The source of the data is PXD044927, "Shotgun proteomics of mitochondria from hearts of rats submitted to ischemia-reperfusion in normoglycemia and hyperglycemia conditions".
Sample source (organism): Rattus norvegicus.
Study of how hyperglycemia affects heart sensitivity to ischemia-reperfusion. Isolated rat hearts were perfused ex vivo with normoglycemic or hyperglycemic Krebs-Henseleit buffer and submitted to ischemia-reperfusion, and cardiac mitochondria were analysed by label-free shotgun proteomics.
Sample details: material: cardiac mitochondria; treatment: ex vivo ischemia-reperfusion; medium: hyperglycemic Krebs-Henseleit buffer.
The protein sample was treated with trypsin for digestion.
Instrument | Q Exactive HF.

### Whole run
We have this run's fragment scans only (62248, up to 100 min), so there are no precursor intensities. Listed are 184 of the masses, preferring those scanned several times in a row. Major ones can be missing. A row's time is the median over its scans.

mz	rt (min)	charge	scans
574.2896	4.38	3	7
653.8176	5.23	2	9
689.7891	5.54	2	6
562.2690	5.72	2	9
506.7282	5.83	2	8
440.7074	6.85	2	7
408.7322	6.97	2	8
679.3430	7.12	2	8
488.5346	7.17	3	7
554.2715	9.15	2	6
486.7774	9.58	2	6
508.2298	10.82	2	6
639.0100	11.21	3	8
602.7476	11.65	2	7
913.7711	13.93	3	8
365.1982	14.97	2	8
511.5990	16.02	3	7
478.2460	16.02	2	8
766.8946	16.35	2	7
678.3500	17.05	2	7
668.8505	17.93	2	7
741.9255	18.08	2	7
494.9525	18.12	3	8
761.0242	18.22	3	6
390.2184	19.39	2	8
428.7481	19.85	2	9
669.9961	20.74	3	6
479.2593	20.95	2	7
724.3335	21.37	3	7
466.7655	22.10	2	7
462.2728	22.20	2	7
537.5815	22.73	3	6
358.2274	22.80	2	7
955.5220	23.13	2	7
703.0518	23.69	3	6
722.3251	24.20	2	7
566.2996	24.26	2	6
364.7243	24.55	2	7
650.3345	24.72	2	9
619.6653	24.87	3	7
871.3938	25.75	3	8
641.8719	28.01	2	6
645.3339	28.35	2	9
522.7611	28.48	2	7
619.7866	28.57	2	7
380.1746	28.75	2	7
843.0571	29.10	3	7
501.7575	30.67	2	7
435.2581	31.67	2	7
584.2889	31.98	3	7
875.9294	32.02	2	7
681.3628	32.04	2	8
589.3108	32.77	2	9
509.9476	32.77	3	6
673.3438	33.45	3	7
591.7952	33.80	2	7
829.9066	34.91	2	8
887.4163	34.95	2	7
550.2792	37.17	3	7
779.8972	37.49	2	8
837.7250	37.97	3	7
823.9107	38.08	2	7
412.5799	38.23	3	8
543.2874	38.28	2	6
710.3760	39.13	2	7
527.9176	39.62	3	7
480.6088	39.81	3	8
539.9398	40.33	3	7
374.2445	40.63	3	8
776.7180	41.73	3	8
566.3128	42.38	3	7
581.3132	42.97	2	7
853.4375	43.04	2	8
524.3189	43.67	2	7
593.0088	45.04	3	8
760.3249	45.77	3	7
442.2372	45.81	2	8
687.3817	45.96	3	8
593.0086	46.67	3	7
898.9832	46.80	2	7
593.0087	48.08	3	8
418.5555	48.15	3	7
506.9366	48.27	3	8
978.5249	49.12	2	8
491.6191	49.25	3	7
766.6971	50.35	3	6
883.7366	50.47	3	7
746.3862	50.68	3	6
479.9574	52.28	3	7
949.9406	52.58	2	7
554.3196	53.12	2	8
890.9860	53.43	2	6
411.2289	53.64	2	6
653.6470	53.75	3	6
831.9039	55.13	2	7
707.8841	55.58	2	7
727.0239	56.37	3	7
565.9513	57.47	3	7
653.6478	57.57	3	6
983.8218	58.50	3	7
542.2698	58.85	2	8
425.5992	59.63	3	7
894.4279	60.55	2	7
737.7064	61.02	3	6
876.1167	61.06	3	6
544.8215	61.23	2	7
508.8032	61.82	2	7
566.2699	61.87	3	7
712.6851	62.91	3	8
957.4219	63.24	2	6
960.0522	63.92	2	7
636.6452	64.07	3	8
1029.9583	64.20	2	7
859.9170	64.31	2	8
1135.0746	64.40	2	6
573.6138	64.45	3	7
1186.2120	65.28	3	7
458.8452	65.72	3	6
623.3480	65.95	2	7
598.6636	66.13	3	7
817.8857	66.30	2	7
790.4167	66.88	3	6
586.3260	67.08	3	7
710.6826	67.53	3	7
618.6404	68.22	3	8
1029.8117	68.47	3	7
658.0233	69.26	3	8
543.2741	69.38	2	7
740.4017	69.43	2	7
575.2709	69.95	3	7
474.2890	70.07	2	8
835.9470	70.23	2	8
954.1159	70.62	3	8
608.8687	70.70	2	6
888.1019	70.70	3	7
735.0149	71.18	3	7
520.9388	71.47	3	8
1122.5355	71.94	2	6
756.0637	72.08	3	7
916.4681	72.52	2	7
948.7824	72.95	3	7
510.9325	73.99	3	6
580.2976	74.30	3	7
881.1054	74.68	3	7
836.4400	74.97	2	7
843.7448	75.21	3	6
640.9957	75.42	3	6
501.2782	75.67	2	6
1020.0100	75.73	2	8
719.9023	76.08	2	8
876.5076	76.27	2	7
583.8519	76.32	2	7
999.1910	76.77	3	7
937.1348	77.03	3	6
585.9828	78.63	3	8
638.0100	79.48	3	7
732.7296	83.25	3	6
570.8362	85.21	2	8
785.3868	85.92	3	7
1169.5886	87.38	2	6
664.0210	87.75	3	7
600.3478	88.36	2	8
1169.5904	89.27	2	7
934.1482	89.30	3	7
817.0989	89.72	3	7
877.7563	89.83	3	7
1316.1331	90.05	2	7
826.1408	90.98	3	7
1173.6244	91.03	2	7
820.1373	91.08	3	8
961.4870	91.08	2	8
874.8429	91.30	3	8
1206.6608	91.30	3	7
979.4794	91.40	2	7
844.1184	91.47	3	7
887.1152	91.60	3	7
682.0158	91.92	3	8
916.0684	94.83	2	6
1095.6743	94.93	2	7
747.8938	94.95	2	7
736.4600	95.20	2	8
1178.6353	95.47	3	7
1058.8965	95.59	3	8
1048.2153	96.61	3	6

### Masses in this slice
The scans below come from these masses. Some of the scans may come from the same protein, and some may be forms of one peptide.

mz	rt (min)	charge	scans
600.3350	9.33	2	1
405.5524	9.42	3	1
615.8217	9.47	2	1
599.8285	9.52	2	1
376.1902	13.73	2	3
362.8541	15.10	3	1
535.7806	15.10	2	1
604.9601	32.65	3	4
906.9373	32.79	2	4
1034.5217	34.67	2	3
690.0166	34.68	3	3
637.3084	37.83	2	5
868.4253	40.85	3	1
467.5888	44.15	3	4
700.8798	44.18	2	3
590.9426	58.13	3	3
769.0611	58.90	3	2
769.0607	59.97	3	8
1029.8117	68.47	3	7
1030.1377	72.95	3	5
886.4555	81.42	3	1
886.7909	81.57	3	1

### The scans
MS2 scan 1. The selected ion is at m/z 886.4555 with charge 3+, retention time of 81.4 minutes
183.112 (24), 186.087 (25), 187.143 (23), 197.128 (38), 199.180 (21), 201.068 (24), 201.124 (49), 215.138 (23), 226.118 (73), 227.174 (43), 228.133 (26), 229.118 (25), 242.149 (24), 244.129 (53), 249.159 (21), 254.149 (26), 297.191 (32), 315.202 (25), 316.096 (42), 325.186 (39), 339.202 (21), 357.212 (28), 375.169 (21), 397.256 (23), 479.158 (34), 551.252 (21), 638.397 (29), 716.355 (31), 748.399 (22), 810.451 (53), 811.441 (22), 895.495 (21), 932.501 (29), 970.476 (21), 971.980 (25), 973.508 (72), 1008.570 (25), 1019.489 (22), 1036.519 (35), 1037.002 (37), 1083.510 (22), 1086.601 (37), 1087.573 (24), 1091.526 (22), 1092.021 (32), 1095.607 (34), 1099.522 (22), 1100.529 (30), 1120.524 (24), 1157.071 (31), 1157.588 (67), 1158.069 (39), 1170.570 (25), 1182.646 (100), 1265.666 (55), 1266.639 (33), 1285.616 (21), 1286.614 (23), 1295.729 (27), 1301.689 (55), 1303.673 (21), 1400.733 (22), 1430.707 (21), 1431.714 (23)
Suggested sequence: VGSVLQEGC(nem)EKVSQLYGDLQHLK as its M+2 isotope (99%)
From: Succinate dehydrogenase [ubiquinone] flavoprotein subunit, mitochondrial (Sdha, Q920L2)
Annotated peaks:
397.256	y3
638.397	y5
810.451	y7
973.508	y8
1086.601	y9
1301.689	y11
1400.733	y12
971.980	y16^2+
1036.519	y17^2+
1100.529	y18^2+
1157.071	y19^2+
244.129	b3
1091.526	y18-H2O^2+
1092.021	y18-NH3^2+
226.118	b3-H2O
325.186	b4-H2O
297.191	KVS-H2O internal
315.202	KVS internal
339.202	EKV-H2O internal
357.212	EKV internal

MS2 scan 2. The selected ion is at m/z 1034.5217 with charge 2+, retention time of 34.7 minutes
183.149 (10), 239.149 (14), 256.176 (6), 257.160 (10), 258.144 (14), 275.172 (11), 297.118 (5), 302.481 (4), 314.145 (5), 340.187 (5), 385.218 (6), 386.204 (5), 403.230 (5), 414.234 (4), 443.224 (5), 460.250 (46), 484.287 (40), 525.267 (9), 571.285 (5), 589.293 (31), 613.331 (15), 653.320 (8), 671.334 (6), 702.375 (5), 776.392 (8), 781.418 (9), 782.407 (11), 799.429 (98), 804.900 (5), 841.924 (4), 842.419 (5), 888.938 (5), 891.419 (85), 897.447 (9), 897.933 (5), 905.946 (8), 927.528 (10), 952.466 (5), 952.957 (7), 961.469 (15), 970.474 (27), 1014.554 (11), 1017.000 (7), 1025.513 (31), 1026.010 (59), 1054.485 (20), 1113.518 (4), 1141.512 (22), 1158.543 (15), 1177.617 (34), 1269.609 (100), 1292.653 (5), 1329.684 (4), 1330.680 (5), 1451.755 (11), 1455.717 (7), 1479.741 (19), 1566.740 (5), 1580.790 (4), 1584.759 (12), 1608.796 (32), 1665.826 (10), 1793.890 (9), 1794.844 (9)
Suggested sequence: VRIDEYDYSKPIEGQQK (99%)
From: Succinate dehydrogenase [ubiquinone] flavoprotein subunit, mitochondrial (Sdha, Q920L2)
Annotated peaks:
275.172	y2
403.230	y3
460.250	y4
589.293	y5
702.375	y6
799.429	y7
927.528	y8
1014.554	y9
1177.617	y10
1292.653	y11
1455.717	y12
1584.759	y13
256.176	b2
484.287	b4
613.331	b5
776.392	b6
891.419	b7
1054.485	b8
1141.512	b9
1269.609	b10
1479.741	b12
1608.796	b13
804.900	b13^2+
1665.826	b14
1793.890	b15
897.447	b15^2+
961.469	b16^2+
257.160	y2-H2O
258.144	y2-NH3
385.218	y3-H2O
386.204	y3-NH3
443.224	y4-NH3
571.285	y5-H2O
781.418	y7-H2O
782.407	y7-NH3
1566.740	y13-H2O
1794.844	y15-H2O
897.933	y15-H2O^2+
239.149	b2-NH3
888.938	b15-NH3^2+
952.466	b16-H2O^2+
952.957	b16-NH3^2+
1113.518	a9
1451.755	a12
1580.790	a13
1025.513	parent-H2O^2+
1026.010	parent-NH3^2+
314.145	GQQ internal
340.187	PIE internal
525.267	PIEGQ internal

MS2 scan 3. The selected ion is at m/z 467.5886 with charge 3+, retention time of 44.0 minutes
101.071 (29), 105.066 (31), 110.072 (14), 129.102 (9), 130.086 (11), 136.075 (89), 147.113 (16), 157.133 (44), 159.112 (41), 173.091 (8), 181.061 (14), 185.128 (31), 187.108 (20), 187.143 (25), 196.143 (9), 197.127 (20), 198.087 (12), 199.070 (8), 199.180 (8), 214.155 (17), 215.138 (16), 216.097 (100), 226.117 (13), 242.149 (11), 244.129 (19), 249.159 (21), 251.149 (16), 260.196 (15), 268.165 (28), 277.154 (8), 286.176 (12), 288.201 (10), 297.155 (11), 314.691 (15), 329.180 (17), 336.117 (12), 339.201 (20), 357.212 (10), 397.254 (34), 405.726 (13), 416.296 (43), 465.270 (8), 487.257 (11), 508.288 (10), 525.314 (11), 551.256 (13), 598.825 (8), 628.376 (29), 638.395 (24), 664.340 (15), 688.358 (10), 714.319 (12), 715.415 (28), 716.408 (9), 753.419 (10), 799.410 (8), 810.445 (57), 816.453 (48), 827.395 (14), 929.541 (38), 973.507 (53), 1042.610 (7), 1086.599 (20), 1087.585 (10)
Suggested sequence: VSQLYGDLQHLK (99%)
From: Succinate dehydrogenase [ubiquinone] flavoprotein subunit, mitochondrial (Sdha, Q920L2)
Annotated peaks:
147.113	y1
260.196	y2
397.254	y3
525.314	y4
638.395	y5
753.419	y6
810.445	y7
405.726	y7^2+
973.507	y8
487.257	y8^2+
1086.599	y9
187.108	b2
129.102	y1-H2O
130.086	y1-NH3
508.288	y4-NH3
598.825	y10-H2O^2+
297.155	b3-H2O
159.112	a2
329.180	SQL internal
336.117	YGD internal
101.071	imm Q
110.072	imm H
136.075	imm Y
Probable second peptide in the scan: IAATILTSPDLRK, 3+, precursor 466.95. Ions: b2 185.128, b4 357.212, y3 416.296, y5 628.376, y7 816.453, y8 929.541

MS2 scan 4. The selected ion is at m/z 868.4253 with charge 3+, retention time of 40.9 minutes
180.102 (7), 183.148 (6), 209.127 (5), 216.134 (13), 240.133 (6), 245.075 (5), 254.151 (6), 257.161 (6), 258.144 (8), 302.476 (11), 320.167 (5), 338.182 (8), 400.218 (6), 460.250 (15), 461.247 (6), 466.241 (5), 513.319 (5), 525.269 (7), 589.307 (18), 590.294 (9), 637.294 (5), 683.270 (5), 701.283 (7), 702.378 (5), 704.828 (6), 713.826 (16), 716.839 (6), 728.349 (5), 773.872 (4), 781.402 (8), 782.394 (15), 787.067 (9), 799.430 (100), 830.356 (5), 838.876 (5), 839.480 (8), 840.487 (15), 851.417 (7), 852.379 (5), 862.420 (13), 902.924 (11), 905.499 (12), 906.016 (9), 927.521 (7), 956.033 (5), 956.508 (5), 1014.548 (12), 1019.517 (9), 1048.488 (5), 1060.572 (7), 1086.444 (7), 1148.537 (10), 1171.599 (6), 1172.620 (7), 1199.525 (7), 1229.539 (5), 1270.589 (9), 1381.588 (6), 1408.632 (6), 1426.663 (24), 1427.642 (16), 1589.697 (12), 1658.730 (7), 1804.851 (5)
Relative to scan 2, this peptide measures about 535.23 Da heavier. The peaks in common include that scan's y4, y6, y7, y8 and y9. Moved by the same mass: that scan's b4 to 1019.517 (b8 here), b5 to 1148.537 (b9 here), b7 to 1426.663 (b11 here), b8 to 1589.697 (b12 here), b10 to 1804.851 (b14 here).
Suggested sequence: EDYKVRIDEYDYSKPIEGQQK (90%)
From: Succinate dehydrogenase [ubiquinone] flavoprotein subunit, mitochondrial (Sdha, Q920L2)
Annotated peaks:
460.250	y4
702.378	y6
799.430	y7
400.218	y7^2+
927.521	y8
1014.548	y9
589.307	y10^2+
728.349	y12^2+
787.067	y19^3+
245.075	b2
1019.517	b8
1148.537	b9
1426.663	b11
713.826	b11^2+
1589.697	b12
838.876	b13^2+
1804.851	b14
902.924	b14^2+
257.161	y2-H2O
258.144	y2-NH3
782.394	y7-NH3
1171.599	y19-NH3^2+
1408.632	b11-H2O
704.828	b11-H2O^2+
1658.730	b13-H2O
830.356	b13-NH3^2+
862.420	parent-H2O^3+
216.134	SK internal
525.269	PIEGQ internal

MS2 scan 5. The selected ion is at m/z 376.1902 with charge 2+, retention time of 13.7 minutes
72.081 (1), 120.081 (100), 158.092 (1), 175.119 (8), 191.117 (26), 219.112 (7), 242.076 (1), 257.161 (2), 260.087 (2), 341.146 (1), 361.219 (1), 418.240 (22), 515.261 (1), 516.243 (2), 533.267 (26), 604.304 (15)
Suggested sequence: FADGSVR (99%)
From: Succinate dehydrogenase [ubiquinone] flavoprotein subunit, mitochondrial (Sdha, Q920L2)
Annotated peaks:
175.119	y1
361.219	y3
418.240	y4
533.267	y5
604.304	y6
219.112	b2
158.092	y1-NH3
257.161	y2-NH3
515.261	y5-H2O
516.243	y5-NH3
191.117	a2
242.076	DGS-H2O internal
260.087	DGS internal
72.081	imm V
120.081	imm F

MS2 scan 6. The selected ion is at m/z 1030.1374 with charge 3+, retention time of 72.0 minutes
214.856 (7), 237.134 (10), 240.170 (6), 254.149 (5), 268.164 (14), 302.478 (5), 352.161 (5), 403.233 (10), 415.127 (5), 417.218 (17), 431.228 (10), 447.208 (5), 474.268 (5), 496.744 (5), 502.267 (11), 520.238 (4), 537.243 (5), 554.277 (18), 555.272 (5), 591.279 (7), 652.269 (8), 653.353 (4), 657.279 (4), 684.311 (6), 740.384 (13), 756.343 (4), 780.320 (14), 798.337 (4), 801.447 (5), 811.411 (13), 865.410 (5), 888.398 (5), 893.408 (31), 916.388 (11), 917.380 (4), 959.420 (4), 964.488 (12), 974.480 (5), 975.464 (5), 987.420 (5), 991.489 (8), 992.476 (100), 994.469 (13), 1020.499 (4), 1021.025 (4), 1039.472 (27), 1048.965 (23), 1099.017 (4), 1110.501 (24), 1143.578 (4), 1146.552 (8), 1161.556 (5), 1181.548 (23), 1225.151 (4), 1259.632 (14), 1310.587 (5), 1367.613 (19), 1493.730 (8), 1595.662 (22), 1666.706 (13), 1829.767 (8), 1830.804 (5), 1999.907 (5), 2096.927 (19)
Suggested sequence: HVN(deam)GQDQIVPGLYAC(nem)GEAAC(nem)ASVHGANR (98%)
From: Succinate dehydrogenase [ubiquinone] flavoprotein subunit, mitochondrial (Sdha, Q920L2)
Annotated peaks:
417.218	y4
554.277	y5
653.353	y6
740.384	y7
811.411	y8
1039.472	y9
520.238	y9^2+
1110.501	y10
1181.548	y11
591.279	y11^2+
1310.587	y12
1367.613	y13
684.311	y13^2+
1595.662	y14
798.337	y14^2+
1666.706	y15
1829.767	y16
2096.927	y19
1048.965	y19^2+
237.134	b2
352.161	b3
537.243	b5
652.269	b6
780.320	b7
893.408	b8
447.208	b8^2+
992.476	b9
496.744	b9^2+
1146.552	b11
1259.632	b12
1493.730	b14
974.480	b9-H2O
975.464	b9-NH3
865.410	a8
964.488	a9
254.149	VPG internal
268.164	PGL internal
415.127	C(nem)GE internal
431.228	PGLY internal
502.267	PGLYA internal

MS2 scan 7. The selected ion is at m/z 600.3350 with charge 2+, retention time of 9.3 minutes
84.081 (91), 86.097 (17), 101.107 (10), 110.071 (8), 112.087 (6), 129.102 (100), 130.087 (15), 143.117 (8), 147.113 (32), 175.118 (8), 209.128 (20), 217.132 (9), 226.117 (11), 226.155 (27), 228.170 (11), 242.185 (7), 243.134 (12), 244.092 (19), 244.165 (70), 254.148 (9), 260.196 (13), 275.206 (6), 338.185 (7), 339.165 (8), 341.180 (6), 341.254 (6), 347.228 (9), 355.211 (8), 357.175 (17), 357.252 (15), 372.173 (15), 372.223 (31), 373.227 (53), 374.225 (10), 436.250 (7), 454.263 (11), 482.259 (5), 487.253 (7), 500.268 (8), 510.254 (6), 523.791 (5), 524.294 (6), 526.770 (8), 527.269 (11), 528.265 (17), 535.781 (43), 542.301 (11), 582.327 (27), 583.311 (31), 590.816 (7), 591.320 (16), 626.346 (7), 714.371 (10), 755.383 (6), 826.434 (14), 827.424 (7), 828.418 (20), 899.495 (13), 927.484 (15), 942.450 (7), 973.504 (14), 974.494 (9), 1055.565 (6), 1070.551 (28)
Suggested sequence: KPFAEHWRK as its M+1 isotope (90%)
From: Succinate dehydrogenase [ubiquinone] flavoprotein subunit, mitochondrial (Sdha, Q920L2)
Annotated peaks:
147.113	y1
626.346	y4
755.383	y5
826.434	y6
973.504	y7
487.253	y7^2+
1070.551	y8
535.781	y8^2+
226.155	b2
373.227	b3
526.770	b8^2+
129.102	y1-H2O
130.087	y1-NH3
527.269	y8-NH3^2+
209.128	b2-NH3
355.211	b3-H2O
101.107	a1
590.816	parent-H2O^2+
591.320	parent-NH3^2+
84.081	imm K-NH3
110.071	imm H
112.087	imm R-NH3

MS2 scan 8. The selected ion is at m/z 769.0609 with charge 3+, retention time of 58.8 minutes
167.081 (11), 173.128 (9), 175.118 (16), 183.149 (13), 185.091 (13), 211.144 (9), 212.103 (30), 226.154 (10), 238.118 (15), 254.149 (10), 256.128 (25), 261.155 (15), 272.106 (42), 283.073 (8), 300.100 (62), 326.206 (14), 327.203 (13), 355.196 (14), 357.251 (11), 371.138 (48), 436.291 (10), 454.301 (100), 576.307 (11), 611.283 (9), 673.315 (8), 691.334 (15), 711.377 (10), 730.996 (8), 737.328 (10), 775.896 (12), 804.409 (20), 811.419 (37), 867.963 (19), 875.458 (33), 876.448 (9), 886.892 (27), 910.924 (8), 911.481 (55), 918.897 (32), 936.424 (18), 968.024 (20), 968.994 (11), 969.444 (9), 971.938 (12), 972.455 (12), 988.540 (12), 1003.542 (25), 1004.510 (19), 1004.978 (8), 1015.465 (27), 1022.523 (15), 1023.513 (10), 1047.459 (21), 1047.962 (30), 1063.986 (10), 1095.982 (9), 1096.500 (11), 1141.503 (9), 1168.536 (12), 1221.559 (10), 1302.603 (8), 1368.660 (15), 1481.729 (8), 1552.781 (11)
Suggested sequence: AC(nem)ALSIAESC(nem)RPGDKVPPIK (99%)
From: Succinate dehydrogenase [ubiquinone] flavoprotein subunit, mitochondrial (Sdha, Q920L2)
Annotated peaks:
357.251	y3
454.301	y4
711.377	y12^2+
775.896	y13^2+
811.419	y14^2+
867.963	y15^2+
911.481	y16^2+
968.024	y17^2+
1003.542	y18^2+
300.100	b2
371.138	b3
436.291	y4-H2O
272.106	a2

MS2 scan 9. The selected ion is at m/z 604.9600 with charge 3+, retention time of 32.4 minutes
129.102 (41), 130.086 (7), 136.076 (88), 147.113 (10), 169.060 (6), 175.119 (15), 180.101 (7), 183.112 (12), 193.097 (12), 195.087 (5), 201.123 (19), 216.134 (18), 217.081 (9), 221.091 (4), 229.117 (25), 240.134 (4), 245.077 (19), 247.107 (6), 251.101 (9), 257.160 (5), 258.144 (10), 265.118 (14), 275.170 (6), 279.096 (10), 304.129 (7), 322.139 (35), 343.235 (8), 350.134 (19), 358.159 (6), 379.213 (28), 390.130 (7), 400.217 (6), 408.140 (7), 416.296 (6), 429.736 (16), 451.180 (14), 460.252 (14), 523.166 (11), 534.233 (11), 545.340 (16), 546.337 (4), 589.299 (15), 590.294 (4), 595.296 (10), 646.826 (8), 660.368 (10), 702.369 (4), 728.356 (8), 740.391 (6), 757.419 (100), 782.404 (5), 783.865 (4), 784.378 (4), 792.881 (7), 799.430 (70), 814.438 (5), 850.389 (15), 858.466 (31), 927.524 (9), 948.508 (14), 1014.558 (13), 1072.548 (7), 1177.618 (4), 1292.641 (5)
Against scan 2, this peptide measures about 255.17 Da lighter. Shared peaks include scan 2's y4, y5, y6, y7, y8, y9, y10 and y11. Moved by the same mass: scan 2's b4 to 229.117 (b2 here), b5 to 358.159 (b3 here).
Suggested sequence: IDEYDYSKPIEGQQK (99%)
From: Succinate dehydrogenase [ubiquinone] flavoprotein subunit, mitochondrial (Sdha, Q920L2)
Annotated peaks:
147.113	y1
275.170	y2
460.252	y4
589.299	y5
702.369	y6
799.430	y7
400.217	y7^2+
927.524	y8
1014.558	y9
1177.618	y10
1292.641	y11
646.826	y11^2+
728.356	y12^2+
792.881	y13^2+
850.389	y14^2+
229.117	b2
358.159	b3
129.102	y1-H2O
130.086	y1-NH3
257.160	y2-H2O
258.144	y2-NH3
782.404	y7-NH3
783.865	y13-H2O^2+
201.123	a2
390.130	DEY-H2O internal
408.140	DEY internal
523.166	DEYD internal
136.076	imm Y

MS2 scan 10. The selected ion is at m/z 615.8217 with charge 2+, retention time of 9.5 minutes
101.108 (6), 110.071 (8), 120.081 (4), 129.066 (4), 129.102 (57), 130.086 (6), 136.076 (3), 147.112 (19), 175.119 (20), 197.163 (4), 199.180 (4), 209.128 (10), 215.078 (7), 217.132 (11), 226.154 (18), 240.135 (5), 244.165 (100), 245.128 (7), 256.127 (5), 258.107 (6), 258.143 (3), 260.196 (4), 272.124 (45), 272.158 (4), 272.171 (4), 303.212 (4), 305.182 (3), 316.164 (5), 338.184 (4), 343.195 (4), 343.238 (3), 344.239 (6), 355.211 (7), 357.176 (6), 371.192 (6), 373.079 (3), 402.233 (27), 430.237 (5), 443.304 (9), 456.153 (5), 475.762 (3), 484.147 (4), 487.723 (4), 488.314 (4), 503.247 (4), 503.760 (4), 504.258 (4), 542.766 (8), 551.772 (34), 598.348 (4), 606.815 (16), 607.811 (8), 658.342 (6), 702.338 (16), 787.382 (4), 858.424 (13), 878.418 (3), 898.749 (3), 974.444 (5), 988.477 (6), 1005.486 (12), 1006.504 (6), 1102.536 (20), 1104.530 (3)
Suggested sequence: KPFAEHW(diox)RK (90%)
From: Succinate dehydrogenase [ubiquinone] flavoprotein subunit, mitochondrial (Sdha, Q920L2)
Annotated peaks:
147.112	y1
303.212	y2
658.342	y4
787.382	y5
858.424	y6
1005.486	y7
503.247	y7^2+
1102.536	y8
551.772	y8^2+
226.154	b2
542.766	b8^2+
129.102	y1-H2O
130.086	y1-NH3
504.258	y3-NH3
209.128	b2-NH3
355.211	b3-H2O
101.108	a1
606.815	parent-H2O^2+
316.164	PFA internal
110.071	imm H
120.081	imm F

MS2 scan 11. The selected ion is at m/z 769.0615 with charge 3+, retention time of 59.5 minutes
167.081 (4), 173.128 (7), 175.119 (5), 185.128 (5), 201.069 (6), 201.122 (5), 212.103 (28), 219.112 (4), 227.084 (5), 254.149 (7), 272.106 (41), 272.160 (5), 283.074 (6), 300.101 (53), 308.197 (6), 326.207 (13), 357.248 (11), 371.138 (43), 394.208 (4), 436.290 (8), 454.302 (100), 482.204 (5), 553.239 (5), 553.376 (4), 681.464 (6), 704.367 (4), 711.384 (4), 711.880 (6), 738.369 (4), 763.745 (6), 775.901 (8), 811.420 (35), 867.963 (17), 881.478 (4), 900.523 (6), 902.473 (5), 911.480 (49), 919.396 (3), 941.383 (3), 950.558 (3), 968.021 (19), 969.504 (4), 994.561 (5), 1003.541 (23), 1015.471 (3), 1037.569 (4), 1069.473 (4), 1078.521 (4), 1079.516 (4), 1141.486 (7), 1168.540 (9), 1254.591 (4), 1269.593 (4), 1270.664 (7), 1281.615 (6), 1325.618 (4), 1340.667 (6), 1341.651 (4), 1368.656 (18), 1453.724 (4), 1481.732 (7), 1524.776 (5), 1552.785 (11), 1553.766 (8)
Same precursor as scan 8. The peaks in common include that scan's y4, y12^2+, y13^2+, y14^2+, y15^2+, y16^2+, y17^2+ and y18^2+.
Suggested sequence: AC(nem)ALSIAESC(nem)RPGDKVPPIK (99%)
From: Succinate dehydrogenase [ubiquinone] flavoprotein subunit, mitochondrial (Sdha, Q920L2)
Annotated peaks:
357.248	y3
454.302	y4
553.376	y5
681.464	y6
950.558	y9
711.384	y12^2+
775.901	y13^2+
811.420	y14^2+
867.963	y15^2+
911.480	y16^2+
968.021	y17^2+
1003.541	y18^2+
300.101	b2
371.138	b3
436.290	y4-H2O
902.473	y16-H2O^2+
553.239	b5-H2O
272.106	a2
173.128	LS-CO internal
185.128	AL internal
201.122	LS internal
254.149	ALS-H2O internal
272.160	ALS internal
308.197	PPI internal
711.880	y12^2+ isotope

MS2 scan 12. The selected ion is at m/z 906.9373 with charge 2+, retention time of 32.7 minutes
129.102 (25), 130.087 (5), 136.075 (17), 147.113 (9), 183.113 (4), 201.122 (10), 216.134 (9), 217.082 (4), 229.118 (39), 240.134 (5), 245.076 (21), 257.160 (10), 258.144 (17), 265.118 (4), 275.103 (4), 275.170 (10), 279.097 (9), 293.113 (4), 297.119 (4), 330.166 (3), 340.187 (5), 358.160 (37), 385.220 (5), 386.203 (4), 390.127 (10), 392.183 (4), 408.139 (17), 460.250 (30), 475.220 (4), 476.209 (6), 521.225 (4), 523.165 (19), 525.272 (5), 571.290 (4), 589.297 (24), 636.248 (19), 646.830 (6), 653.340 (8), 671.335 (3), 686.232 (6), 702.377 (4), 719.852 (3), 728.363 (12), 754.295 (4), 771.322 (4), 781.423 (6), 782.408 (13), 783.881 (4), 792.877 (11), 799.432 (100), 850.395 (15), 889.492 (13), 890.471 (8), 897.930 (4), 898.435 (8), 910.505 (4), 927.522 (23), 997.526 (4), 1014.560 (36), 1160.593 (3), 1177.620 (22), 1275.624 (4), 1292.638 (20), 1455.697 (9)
Same neutral mass as scan 9, at another charge and at about the same time. The peaks in common include that scan's y8, y9, y10, y11, y11^2+, y12^2+, y13^2+ and y14^2+.
Suggested sequence: IDEYDYSKPIEGQQK (99%)
From: Succinate dehydrogenase [ubiquinone] flavoprotein subunit, mitochondrial (Sdha, Q920L2)
Annotated peaks:
147.113	y1
275.170	y2
460.250	y4
589.297	y5
702.377	y6
799.432	y7
927.522	y8
1014.560	y9
1177.620	y10
1292.638	y11
646.830	y11^2+
1455.697	y12
728.363	y12^2+
792.877	y13^2+
850.395	y14^2+
229.118	b2
358.160	b3
521.225	b4
636.248	b5
129.102	y1-H2O
130.087	y1-NH3
257.160	y2-H2O
258.144	y2-NH3
385.220	y3-H2O
386.203	y3-NH3
571.290	y5-H2O
781.423	y7-H2O
782.408	y7-NH3
910.505	y8-NH3
997.526	y9-NH3
1160.593	y10-NH3
1275.624	y11-NH3
719.852	y12-NH3^2+
783.881	y13-H2O^2+
201.122	a2
330.166	a3
897.930	parent-H2O^2+
898.435	parent-NH3^2+
216.134	SK internal
217.082	DE-CO internal
245.076	DE internal
265.118	EY-CO internal
275.103	EY-H2O internal
279.097	YD internal
293.113	EY internal
340.187	PIE internal
390.127	DEY-H2O internal
408.139	DEY internal
523.165	DEYD internal
136.075	imm Y

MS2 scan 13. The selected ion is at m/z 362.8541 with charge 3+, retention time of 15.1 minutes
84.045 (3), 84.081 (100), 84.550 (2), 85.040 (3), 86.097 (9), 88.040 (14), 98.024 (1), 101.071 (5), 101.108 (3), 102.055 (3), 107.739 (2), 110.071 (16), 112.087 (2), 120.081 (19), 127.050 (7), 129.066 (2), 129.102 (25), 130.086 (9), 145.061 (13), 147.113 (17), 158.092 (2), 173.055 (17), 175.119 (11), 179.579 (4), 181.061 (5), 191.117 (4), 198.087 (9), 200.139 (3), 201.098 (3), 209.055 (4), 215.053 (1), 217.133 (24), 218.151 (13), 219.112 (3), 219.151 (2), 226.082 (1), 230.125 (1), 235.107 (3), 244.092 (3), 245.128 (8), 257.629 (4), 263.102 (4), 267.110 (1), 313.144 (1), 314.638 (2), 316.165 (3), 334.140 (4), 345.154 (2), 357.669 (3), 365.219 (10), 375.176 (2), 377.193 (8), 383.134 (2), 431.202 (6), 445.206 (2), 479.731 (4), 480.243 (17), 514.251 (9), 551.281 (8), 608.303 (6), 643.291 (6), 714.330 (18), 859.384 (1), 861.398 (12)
Against scan 10, this peptide measures about 144.09 Da lighter. Shifted by that mass, divided by the ion's charge: that scan's y4 to 514.251 (y3 here), y5 to 643.291 (y4 here), y6 to 714.330 (y5 here), y7 to 861.398 (y6 here), y7^2+ to 431.202 (y6^2+ here).
Suggested sequence: KPFAEHW(ox)R (75%) / something else (25%)
From: Succinate dehydrogenase [ubiquinone] flavoprotein subunit, mitochondrial (Sdha, Q920L2), if the peptide is right
Annotated peaks:
175.119	y1
377.193	y2
514.251	y3
257.629	y3^2+
643.291	y4
714.330	y5
357.669	y5^2+
861.398	y6
431.202	y6^2+
479.731	y7^2+
158.092	y1-NH3
313.144	y4-H2O^2+
101.108	a1
316.165	PFA internal
445.206	PFAE internal
84.045	imm E-H2O
84.081	imm K-NH3
102.055	imm E
110.071	imm H
112.087	imm R-NH3
120.081	imm F

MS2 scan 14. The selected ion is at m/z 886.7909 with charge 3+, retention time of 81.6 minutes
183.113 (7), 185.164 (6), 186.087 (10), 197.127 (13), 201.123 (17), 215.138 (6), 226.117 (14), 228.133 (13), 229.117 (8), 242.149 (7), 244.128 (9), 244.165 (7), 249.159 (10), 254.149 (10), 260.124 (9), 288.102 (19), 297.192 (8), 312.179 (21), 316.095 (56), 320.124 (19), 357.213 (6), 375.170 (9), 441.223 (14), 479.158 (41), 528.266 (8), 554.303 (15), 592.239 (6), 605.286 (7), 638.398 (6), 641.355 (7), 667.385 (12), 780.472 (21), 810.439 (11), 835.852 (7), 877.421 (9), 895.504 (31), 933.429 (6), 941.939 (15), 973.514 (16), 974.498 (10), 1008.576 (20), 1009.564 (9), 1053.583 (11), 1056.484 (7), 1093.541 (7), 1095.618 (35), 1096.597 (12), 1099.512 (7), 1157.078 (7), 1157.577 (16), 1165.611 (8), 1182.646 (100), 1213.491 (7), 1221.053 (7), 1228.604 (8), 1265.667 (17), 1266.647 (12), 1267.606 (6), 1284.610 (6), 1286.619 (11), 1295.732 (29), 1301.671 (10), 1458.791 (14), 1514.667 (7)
Suggested sequence: VGSVLQEGC(nem)EKVSQLYGDLQHLK as its M+3 isotope (90%)
From: Succinate dehydrogenase [ubiquinone] flavoprotein subunit, mitochondrial (Sdha, Q920L2)
Annotated peaks:
638.398	y5
810.439	y7
973.514	y8
1301.671	y11
1157.078	y19^2+
244.128	b3
226.117	b3-H2O
1157.577	y19^2+ isotope

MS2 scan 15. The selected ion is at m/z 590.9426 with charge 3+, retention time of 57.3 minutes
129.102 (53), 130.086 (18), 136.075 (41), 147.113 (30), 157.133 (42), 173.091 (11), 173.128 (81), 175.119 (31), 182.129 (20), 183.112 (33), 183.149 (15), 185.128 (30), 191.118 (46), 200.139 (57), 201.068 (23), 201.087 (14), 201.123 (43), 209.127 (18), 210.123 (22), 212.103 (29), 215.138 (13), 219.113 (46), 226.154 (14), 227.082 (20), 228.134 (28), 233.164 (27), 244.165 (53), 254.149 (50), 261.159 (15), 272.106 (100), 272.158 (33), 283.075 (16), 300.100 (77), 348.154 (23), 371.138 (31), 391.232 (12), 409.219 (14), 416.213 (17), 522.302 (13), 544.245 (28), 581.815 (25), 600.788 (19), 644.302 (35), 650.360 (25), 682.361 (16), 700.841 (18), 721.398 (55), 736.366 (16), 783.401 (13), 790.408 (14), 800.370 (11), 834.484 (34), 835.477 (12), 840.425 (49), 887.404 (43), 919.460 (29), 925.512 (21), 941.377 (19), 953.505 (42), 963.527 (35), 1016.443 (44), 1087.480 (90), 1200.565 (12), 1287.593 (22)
Compared with scan 8, this peptide measures about 534.35 Da lighter. The peaks in common include that scan's b2 and b3. Moved by the same mass, divided by the ion's charge: that scan's y14^2+ to 544.245 (y9^2+ here), y15^2+ to 600.788 (y10^2+ here), y16^2+ to 644.302 (y11^2+ here), y17^2+ to 700.841 (y12^2+ here), y18^2+ to 736.366 (y13^2+ here).
Suggested sequence: AC(nem)ALSIAESC(nem)RPGDK (99%)
From: Succinate dehydrogenase [ubiquinone] flavoprotein subunit, mitochondrial (Sdha, Q920L2)
Annotated peaks:
147.113	y1
416.213	y4
800.370	y6
887.404	y7
1016.443	y8
1087.480	y9
544.245	y9^2+
1200.565	y10
600.788	y10^2+
1287.593	y11
644.302	y11^2+
700.841	y12^2+
736.366	y13^2+
300.100	b2
371.138	b3
129.102	y1-H2O
130.086	y1-NH3
272.106	a2
254.149	ALS-H2O internal
272.158	ALS internal
Probable second peptide in the scan: FAELAQIYAR, 2+, precursor 591.32. Ions: y1 175.119, b2 219.113, b3 348.154, y3 409.219, y4 522.302, y5 650.360, y6 721.398, y7 834.484, y8 963.527

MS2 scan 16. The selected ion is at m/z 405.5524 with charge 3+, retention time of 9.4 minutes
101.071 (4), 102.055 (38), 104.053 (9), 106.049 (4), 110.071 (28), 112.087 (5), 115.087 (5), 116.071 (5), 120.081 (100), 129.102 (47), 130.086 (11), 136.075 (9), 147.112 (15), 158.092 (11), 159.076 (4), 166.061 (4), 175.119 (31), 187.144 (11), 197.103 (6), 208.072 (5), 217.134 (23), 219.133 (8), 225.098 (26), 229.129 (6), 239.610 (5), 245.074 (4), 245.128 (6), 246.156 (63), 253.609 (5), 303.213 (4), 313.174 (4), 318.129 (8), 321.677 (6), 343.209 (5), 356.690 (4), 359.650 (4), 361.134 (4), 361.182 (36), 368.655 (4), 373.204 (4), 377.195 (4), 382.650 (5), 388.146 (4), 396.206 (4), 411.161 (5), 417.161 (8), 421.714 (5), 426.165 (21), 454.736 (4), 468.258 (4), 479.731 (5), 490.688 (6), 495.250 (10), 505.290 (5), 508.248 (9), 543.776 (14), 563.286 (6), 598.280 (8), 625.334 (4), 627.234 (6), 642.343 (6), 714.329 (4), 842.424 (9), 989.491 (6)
Against scan 10, this peptide measures about 15.99 Da lighter. Shared peaks include that scan's y1 and y2. Shifted by that mass, divided by the ion's charge: that scan's y4 to 642.343, y6 to 842.424, y7 to 989.491, y7^2+ to 495.250, y8^2+ to 543.776.
Suggested sequence: KPFAEHW(ox)RK (75%) / something else (25%)
From: Succinate dehydrogenase [ubiquinone] flavoprotein subunit, mitochondrial (Sdha, Q920L2), if the peptide is right
Annotated peaks:
147.112	y1
303.213	y2
505.290	y3
642.343	y4
321.677	y4^2+
842.424	y6
421.714	y6^2+
989.491	y7
495.250	y7^2+
543.776	y8^2+
129.102	y1-H2O
130.086	y1-NH3
377.195	y5-H2O^2+
102.055	imm E
110.071	imm H
112.087	imm R-NH3
120.081	imm F

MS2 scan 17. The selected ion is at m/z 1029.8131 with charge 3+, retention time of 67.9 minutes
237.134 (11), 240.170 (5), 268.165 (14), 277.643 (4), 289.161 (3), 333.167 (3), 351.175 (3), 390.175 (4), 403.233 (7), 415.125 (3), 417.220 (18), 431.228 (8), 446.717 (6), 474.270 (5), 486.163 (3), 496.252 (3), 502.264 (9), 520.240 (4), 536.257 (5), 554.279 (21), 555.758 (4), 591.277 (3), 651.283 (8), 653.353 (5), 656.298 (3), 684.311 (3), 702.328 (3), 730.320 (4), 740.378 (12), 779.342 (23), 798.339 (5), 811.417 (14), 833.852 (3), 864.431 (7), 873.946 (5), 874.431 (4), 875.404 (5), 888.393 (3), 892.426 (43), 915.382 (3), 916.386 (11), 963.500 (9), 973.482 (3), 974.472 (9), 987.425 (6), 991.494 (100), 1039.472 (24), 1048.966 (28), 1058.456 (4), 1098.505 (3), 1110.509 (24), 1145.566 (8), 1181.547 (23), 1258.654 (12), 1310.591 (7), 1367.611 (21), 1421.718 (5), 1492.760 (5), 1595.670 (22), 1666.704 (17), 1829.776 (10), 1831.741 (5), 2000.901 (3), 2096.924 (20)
Against scan 6, this peptide measures about 0.97 Da lighter. The peaks in common include that scan's y13, y13^2+, y14, y14^2+, y15, y16, y19 and y19^2+. Moved by the same mass, divided by the ion's charge: that scan's b5 to 536.257, b6 to 651.283, b7 to 779.342, b8 to 892.426, b8^2+ to 446.717.
Suggested sequence: HVNGQDQIVPGLYAC(nem)GEAAC(nem)ASVHGANR (99%)
From: Succinate dehydrogenase [ubiquinone] flavoprotein subunit, mitochondrial (Sdha, Q920L2)
Annotated peaks:
289.161	y2
417.220	y4
554.279	y5
277.643	y5^2+
653.353	y6
740.378	y7
811.417	y8
1039.472	y9
520.240	y9^2+
1110.509	y10
555.758	y10^2+
1181.547	y11
591.277	y11^2+
1310.591	y12
1367.611	y13
684.311	y13^2+
1595.670	y14
798.339	y14^2+
1666.704	y15
833.852	y15^2+
1829.776	y16
915.382	y16^2+
2096.924	y19
1048.966	y19^2+
1098.505	y20^2+
237.134	b2
351.175	b3
536.257	b5
651.283	b6
779.342	b7
390.175	b7^2+
892.426	b8
446.717	b8^2+
991.494	b9
496.252	b9^2+
1145.566	b11
1258.654	b12
1421.718	b13
1492.760	b14
333.167	b3-H2O
875.404	b8-NH3
973.482	b9-H2O
974.472	b9-NH3
864.431	a8
963.500	a9
268.165	PGL internal
415.125	C(nem)GE internal
431.228	PGLY internal
486.163	AC(nem)GE internal
502.264	PGLYA internal
730.320	PGLYAC(nem) internal

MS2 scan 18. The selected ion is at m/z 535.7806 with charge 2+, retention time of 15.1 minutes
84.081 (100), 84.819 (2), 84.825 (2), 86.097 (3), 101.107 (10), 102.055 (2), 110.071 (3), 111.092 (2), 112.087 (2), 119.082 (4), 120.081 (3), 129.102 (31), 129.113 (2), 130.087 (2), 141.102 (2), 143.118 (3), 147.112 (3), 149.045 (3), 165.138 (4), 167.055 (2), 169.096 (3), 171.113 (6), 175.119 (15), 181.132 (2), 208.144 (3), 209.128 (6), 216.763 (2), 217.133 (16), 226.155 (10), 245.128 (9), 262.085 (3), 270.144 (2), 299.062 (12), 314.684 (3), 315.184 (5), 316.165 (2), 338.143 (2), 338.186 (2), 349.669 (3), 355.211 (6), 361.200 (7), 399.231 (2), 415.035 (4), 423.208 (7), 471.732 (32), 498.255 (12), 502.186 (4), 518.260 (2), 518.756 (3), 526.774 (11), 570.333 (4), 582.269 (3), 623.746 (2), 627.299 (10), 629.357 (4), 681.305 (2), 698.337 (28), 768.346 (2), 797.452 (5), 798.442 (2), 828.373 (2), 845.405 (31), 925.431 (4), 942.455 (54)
Relative to scan 10, the neutral mass is about 160.08 Da lighter. The peaks in common include that scan's b2. Shifted by that mass, divided by the ion's charge: scan 10's y4 to 498.255 (y3 here), y5 to 627.299 (y4 here), y6 to 698.337 (y5 here), y7 to 845.405 (y6 here), y7^2+ to 423.208 (y6^2+ here).
Suggested sequence: KPFAEHWR (99%)
From: Succinate dehydrogenase [ubiquinone] flavoprotein subunit, mitochondrial (Sdha, Q920L2)
Annotated peaks:
175.119	y1
361.200	y2
498.255	y3
627.299	y4
698.337	y5
349.669	y5^2+
845.405	y6
423.208	y6^2+
942.455	y7
471.732	y7^2+
226.155	b2
681.305	y5-NH3
828.373	y6-NH3
925.431	y7-NH3
208.144	b2-H2O
209.128	b2-NH3
355.211	b3-H2O
101.107	a1
526.774	parent-H2O^2+
217.133	PF-CO internal
245.128	PF internal
316.165	PFA internal
338.143	AEH internal
582.269	PFAEH internal
768.346	PFAEHW internal
84.081	imm K-NH3
102.055	imm E
110.071	imm H
112.087	imm R-NH3
120.081	imm F
129.113	imm R

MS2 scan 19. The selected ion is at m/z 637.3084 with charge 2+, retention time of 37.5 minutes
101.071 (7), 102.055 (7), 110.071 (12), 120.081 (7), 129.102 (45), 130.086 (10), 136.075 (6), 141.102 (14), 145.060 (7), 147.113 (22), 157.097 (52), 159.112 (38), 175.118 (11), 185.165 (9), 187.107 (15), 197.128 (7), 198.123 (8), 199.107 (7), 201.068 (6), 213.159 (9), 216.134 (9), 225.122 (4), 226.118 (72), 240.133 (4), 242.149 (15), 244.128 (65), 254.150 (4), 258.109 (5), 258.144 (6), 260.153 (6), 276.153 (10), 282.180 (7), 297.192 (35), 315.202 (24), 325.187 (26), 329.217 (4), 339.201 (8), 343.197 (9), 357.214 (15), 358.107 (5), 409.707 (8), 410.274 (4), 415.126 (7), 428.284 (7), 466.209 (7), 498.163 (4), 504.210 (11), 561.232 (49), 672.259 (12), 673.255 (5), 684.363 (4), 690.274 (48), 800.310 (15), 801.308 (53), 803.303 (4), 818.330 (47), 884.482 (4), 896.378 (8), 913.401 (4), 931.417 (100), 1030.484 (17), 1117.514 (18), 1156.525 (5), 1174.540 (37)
Suggested sequence: VGSVLQEGC(nem)EK (99%)
From: Succinate dehydrogenase [ubiquinone] flavoprotein subunit, mitochondrial (Sdha, Q920L2)
Annotated peaks:
147.113	y1
276.153	y2
504.210	y3
561.232	y4
690.274	y5
818.330	y6
931.417	y7
466.209	y7^2+
1030.484	y8
1117.514	y9
1174.540	y10
157.097	b2
244.128	b3
343.197	b4
130.086	y1-NH3
258.144	y2-H2O
672.259	y5-H2O
801.308	y6-NH3
913.401	y7-H2O
1156.525	y10-H2O
226.118	b3-H2O
325.187	b4-H2O
129.102	a2
216.134	a3
315.202	a4
145.060	GS internal
159.112	SV-CO internal
185.165	VL-CO internal
187.107	SV internal
213.159	VL internal
242.149	LQ internal
258.109	QE internal
357.214	GSVL internal
358.107	C(nem)E internal
415.126	EGC(nem) internal
101.071	imm Q
102.055	imm E

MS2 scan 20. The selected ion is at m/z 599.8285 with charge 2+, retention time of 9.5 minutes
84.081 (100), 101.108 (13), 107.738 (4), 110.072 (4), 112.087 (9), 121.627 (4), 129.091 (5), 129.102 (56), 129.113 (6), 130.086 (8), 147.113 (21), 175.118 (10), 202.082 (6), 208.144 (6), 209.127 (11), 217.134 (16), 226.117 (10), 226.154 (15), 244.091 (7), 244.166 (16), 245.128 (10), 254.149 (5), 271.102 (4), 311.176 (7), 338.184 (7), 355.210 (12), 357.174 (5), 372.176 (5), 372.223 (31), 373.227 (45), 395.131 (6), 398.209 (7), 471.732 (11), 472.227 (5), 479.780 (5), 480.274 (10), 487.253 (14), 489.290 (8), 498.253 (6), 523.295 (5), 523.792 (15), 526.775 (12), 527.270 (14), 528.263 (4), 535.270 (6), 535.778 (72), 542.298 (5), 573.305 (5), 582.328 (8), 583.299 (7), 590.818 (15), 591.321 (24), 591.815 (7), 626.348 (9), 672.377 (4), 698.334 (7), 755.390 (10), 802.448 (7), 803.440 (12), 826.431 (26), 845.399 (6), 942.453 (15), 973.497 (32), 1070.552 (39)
Against scan 10, the neutral mass is about 31.99 Da lighter. Shared peaks include scan 10's b2 and y1. Shifted by that mass, divided by the ion's charge: that scan's b8^2+ to 526.775, y4 to 626.348, y5 to 755.390, y6 to 826.431, y7 to 973.497.
Suggested sequence: KPFAEHWRK (99%)
From: Succinate dehydrogenase [ubiquinone] flavoprotein subunit, mitochondrial (Sdha, Q920L2)
Annotated peaks:
147.113	y1
489.290	y3
626.348	y4
755.390	y5
826.431	y6
973.497	y7
487.253	y7^2+
1070.552	y8
535.778	y8^2+
226.154	b2
373.227	b3
573.305	b5
526.775	b8^2+
129.102	y1-H2O
130.086	y1-NH3
527.270	y8-NH3^2+
208.144	b2-H2O
209.127	b2-NH3
355.210	b3-H2O
101.108	a1
590.818	parent-H2O^2+
591.321	parent-NH3^2+
217.134	PF-CO internal
245.128	PF internal
84.081	imm K-NH3
110.072	imm H
112.087	imm R-NH3
129.113	imm R

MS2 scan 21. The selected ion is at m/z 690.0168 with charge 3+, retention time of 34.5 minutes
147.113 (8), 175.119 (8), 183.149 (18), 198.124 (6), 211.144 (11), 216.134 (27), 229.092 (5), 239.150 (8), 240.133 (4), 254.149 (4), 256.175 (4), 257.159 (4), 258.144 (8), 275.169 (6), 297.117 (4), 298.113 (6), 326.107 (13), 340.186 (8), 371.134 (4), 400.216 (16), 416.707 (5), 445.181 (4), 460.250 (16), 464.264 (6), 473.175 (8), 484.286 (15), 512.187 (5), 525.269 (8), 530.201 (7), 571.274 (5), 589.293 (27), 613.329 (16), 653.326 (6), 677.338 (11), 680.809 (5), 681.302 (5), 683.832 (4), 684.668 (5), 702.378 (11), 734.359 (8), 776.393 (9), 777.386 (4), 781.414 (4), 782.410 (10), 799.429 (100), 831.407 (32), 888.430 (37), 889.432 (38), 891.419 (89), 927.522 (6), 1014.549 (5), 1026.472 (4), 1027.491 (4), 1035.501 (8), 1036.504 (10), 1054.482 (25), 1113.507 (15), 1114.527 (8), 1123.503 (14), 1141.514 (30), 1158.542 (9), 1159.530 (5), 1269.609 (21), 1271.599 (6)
Same neutral mass as scan 2, at another charge and at about the same time. The peaks in common include scan 2's b10, y2, y4, y5, y6, y7, y8 and y9.
Suggested sequence: VRIDEYDYSKPIEGQQK (99%)
From: Succinate dehydrogenase [ubiquinone] flavoprotein subunit, mitochondrial (Sdha, Q920L2)
Annotated peaks:
147.113	y1
275.169	y2
460.250	y4
589.293	y5
702.378	y6
799.429	y7
400.216	y7^2+
927.522	y8
464.264	y8^2+
1014.549	y9
256.175	b2
484.286	b4
613.329	b5
776.393	b6
891.419	b7
1054.482	b8
1141.514	b9
1269.609	b10
683.832	b11^2+
257.159	y2-H2O
258.144	y2-NH3
781.414	y7-H2O
782.410	y7-NH3
239.150	b2-NH3
1123.503	b9-H2O
888.430	b15-H2O^2+
183.149	PI-CO internal
198.124	SK-H2O internal
211.144	PI internal
216.134	SK internal
340.186	PIE internal
525.269	PIEGQ internal
653.326	PIEGQQ internal
Probable second peptide in the scan: GGGGNFGPGPGSNFR, 2+, precursor 689.32. Ions: y1 175.119, b4 229.092, y6 677.338, y7 734.359, y8 831.407, y10 1035.501

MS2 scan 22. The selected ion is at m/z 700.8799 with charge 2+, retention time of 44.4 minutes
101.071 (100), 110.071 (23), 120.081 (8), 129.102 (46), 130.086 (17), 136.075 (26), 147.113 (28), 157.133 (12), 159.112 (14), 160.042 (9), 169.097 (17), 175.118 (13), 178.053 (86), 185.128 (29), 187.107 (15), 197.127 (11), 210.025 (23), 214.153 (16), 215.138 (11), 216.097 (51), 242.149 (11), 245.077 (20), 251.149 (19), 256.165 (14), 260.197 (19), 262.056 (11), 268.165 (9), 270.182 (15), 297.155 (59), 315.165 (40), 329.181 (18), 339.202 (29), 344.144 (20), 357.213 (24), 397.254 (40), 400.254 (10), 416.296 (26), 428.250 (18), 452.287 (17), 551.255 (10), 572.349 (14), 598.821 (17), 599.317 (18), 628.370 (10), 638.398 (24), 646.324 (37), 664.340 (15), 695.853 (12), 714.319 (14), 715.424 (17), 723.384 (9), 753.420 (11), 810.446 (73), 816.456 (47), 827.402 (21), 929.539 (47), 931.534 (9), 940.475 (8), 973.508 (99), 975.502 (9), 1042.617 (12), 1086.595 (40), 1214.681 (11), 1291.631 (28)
The same neutral mass as scan 3, in a different charge state and at about the same time. Recurring here: scan 3's y1, y2, y3, y5, y6, y7, y8 and y9.
Suggested sequence: VSQLYGDLQHLK (99%)
From: Succinate dehydrogenase [ubiquinone] flavoprotein subunit, mitochondrial (Sdha, Q920L2)
Annotated peaks:
147.113	y1
260.197	y2
397.254	y3
638.398	y5
753.420	y6
810.446	y7
973.508	y8
1086.595	y9
187.107	b2
315.165	b3
428.250	b4
129.102	y1-H2O
130.086	y1-NH3
598.821	y10-H2O^2+
599.317	y10-NH3^2+
169.097	b2-H2O
297.155	b3-H2O
159.112	a2
400.254	a4
329.181	SQL internal
101.071	imm Q
110.071	imm H
136.075	imm Y

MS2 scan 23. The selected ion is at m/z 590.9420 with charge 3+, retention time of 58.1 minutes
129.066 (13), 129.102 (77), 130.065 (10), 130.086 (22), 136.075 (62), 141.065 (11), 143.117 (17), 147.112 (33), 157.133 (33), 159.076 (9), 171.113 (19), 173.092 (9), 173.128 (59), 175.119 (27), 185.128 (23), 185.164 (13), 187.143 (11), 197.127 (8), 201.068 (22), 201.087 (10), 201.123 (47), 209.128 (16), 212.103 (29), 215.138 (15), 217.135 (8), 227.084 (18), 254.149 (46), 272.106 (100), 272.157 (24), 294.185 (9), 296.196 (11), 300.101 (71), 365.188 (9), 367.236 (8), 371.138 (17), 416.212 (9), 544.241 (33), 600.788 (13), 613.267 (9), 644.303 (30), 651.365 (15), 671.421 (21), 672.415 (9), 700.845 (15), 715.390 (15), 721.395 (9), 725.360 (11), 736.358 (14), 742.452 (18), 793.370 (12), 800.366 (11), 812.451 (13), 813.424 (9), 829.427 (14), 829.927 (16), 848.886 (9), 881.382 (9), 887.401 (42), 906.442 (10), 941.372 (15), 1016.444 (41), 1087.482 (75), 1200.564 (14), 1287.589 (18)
Same precursor as scan 15. Shared peaks include scan 15's y9, y9^2+, y10, y10^2+, y11, y11^2+, y12^2+ and y13^2+.
Suggested sequence: AC(nem)ALSIAESC(nem)RPGDK (99%)
From: Succinate dehydrogenase [ubiquinone] flavoprotein subunit, mitochondrial (Sdha, Q920L2)
Annotated peaks:
147.112	y1
416.212	y4
800.366	y6
887.401	y7
1016.444	y8
1087.482	y9
544.241	y9^2+
1200.564	y10
600.788	y10^2+
1287.589	y11
644.303	y11^2+
700.845	y12^2+
736.358	y13^2+
300.101	b2
371.138	b3
129.102	y1-H2O
130.086	y1-NH3
272.106	a2
254.149	ALS-H2O internal
272.157	ALS internal

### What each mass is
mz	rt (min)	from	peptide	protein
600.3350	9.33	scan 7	KPFAEHWRK as its M+1 isotope	Sdha
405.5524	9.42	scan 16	KPFAEHW(ox)RK (uncertain)	Sdha, if the peptide is right
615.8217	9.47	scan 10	KPFAEHW(diox)RK	Sdha
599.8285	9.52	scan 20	KPFAEHWRK	Sdha
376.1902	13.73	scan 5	FADGSVR	Sdha
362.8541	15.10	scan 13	KPFAEHW(ox)R (uncertain)	Sdha, if the peptide is right
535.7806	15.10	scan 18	KPFAEHWR	Sdha
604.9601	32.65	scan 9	IDEYDYSKPIEGQQK	Sdha
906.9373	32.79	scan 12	IDEYDYSKPIEGQQK	Sdha
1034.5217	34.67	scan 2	VRIDEYDYSKPIEGQQK	Sdha
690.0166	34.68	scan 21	VRIDEYDYSKPIEGQQK	Sdha
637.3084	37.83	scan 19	VGSVLQEGC(nem)EK	Sdha
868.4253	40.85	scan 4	EDYKVRIDEYDYSKPIEGQQK	Sdha
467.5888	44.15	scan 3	VSQLYGDLQHLK	Sdha
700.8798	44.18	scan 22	VSQLYGDLQHLK	Sdha
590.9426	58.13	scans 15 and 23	AC(nem)ALSIAESC(nem)RPGDK	Sdha
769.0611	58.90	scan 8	AC(nem)ALSIAESC(nem)RPGDKVPPIK	Sdha
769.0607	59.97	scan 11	AC(nem)ALSIAESC(nem)RPGDKVPPIK	Sdha
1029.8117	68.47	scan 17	HVNGQDQIVPGLYAC(nem)GEAAC(nem)ASVHGANR	Sdha
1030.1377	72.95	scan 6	HVN(deam)GQDQIVPGLYAC(nem)GEAAC(nem)ASVHGANR	Sdha
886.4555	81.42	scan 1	VGSVLQEGC(nem)EKVSQLYGDLQHLK as its M+2 isotope	Sdha
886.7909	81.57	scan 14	VGSVLQEGC(nem)EKVSQLYGDLQHLK as its M+3 isotope	Sdha

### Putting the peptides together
- Scans 1, 2, 3, 4, 5, 6, 7, 8, 9, 10, 11, 12, 14, 15, 17, 18, 19, 20, 21, 22 and 23: 12 peptides of Succinate dehydrogenase [ubiquinone] flavoprotein subunit, mitochondrial (Sdha, Q920L2). These scans cover residues 416-443, 458-477, 493-499, 520-542 and 587-616 of its 656 residues. Scans 13 and 16 may belong here too.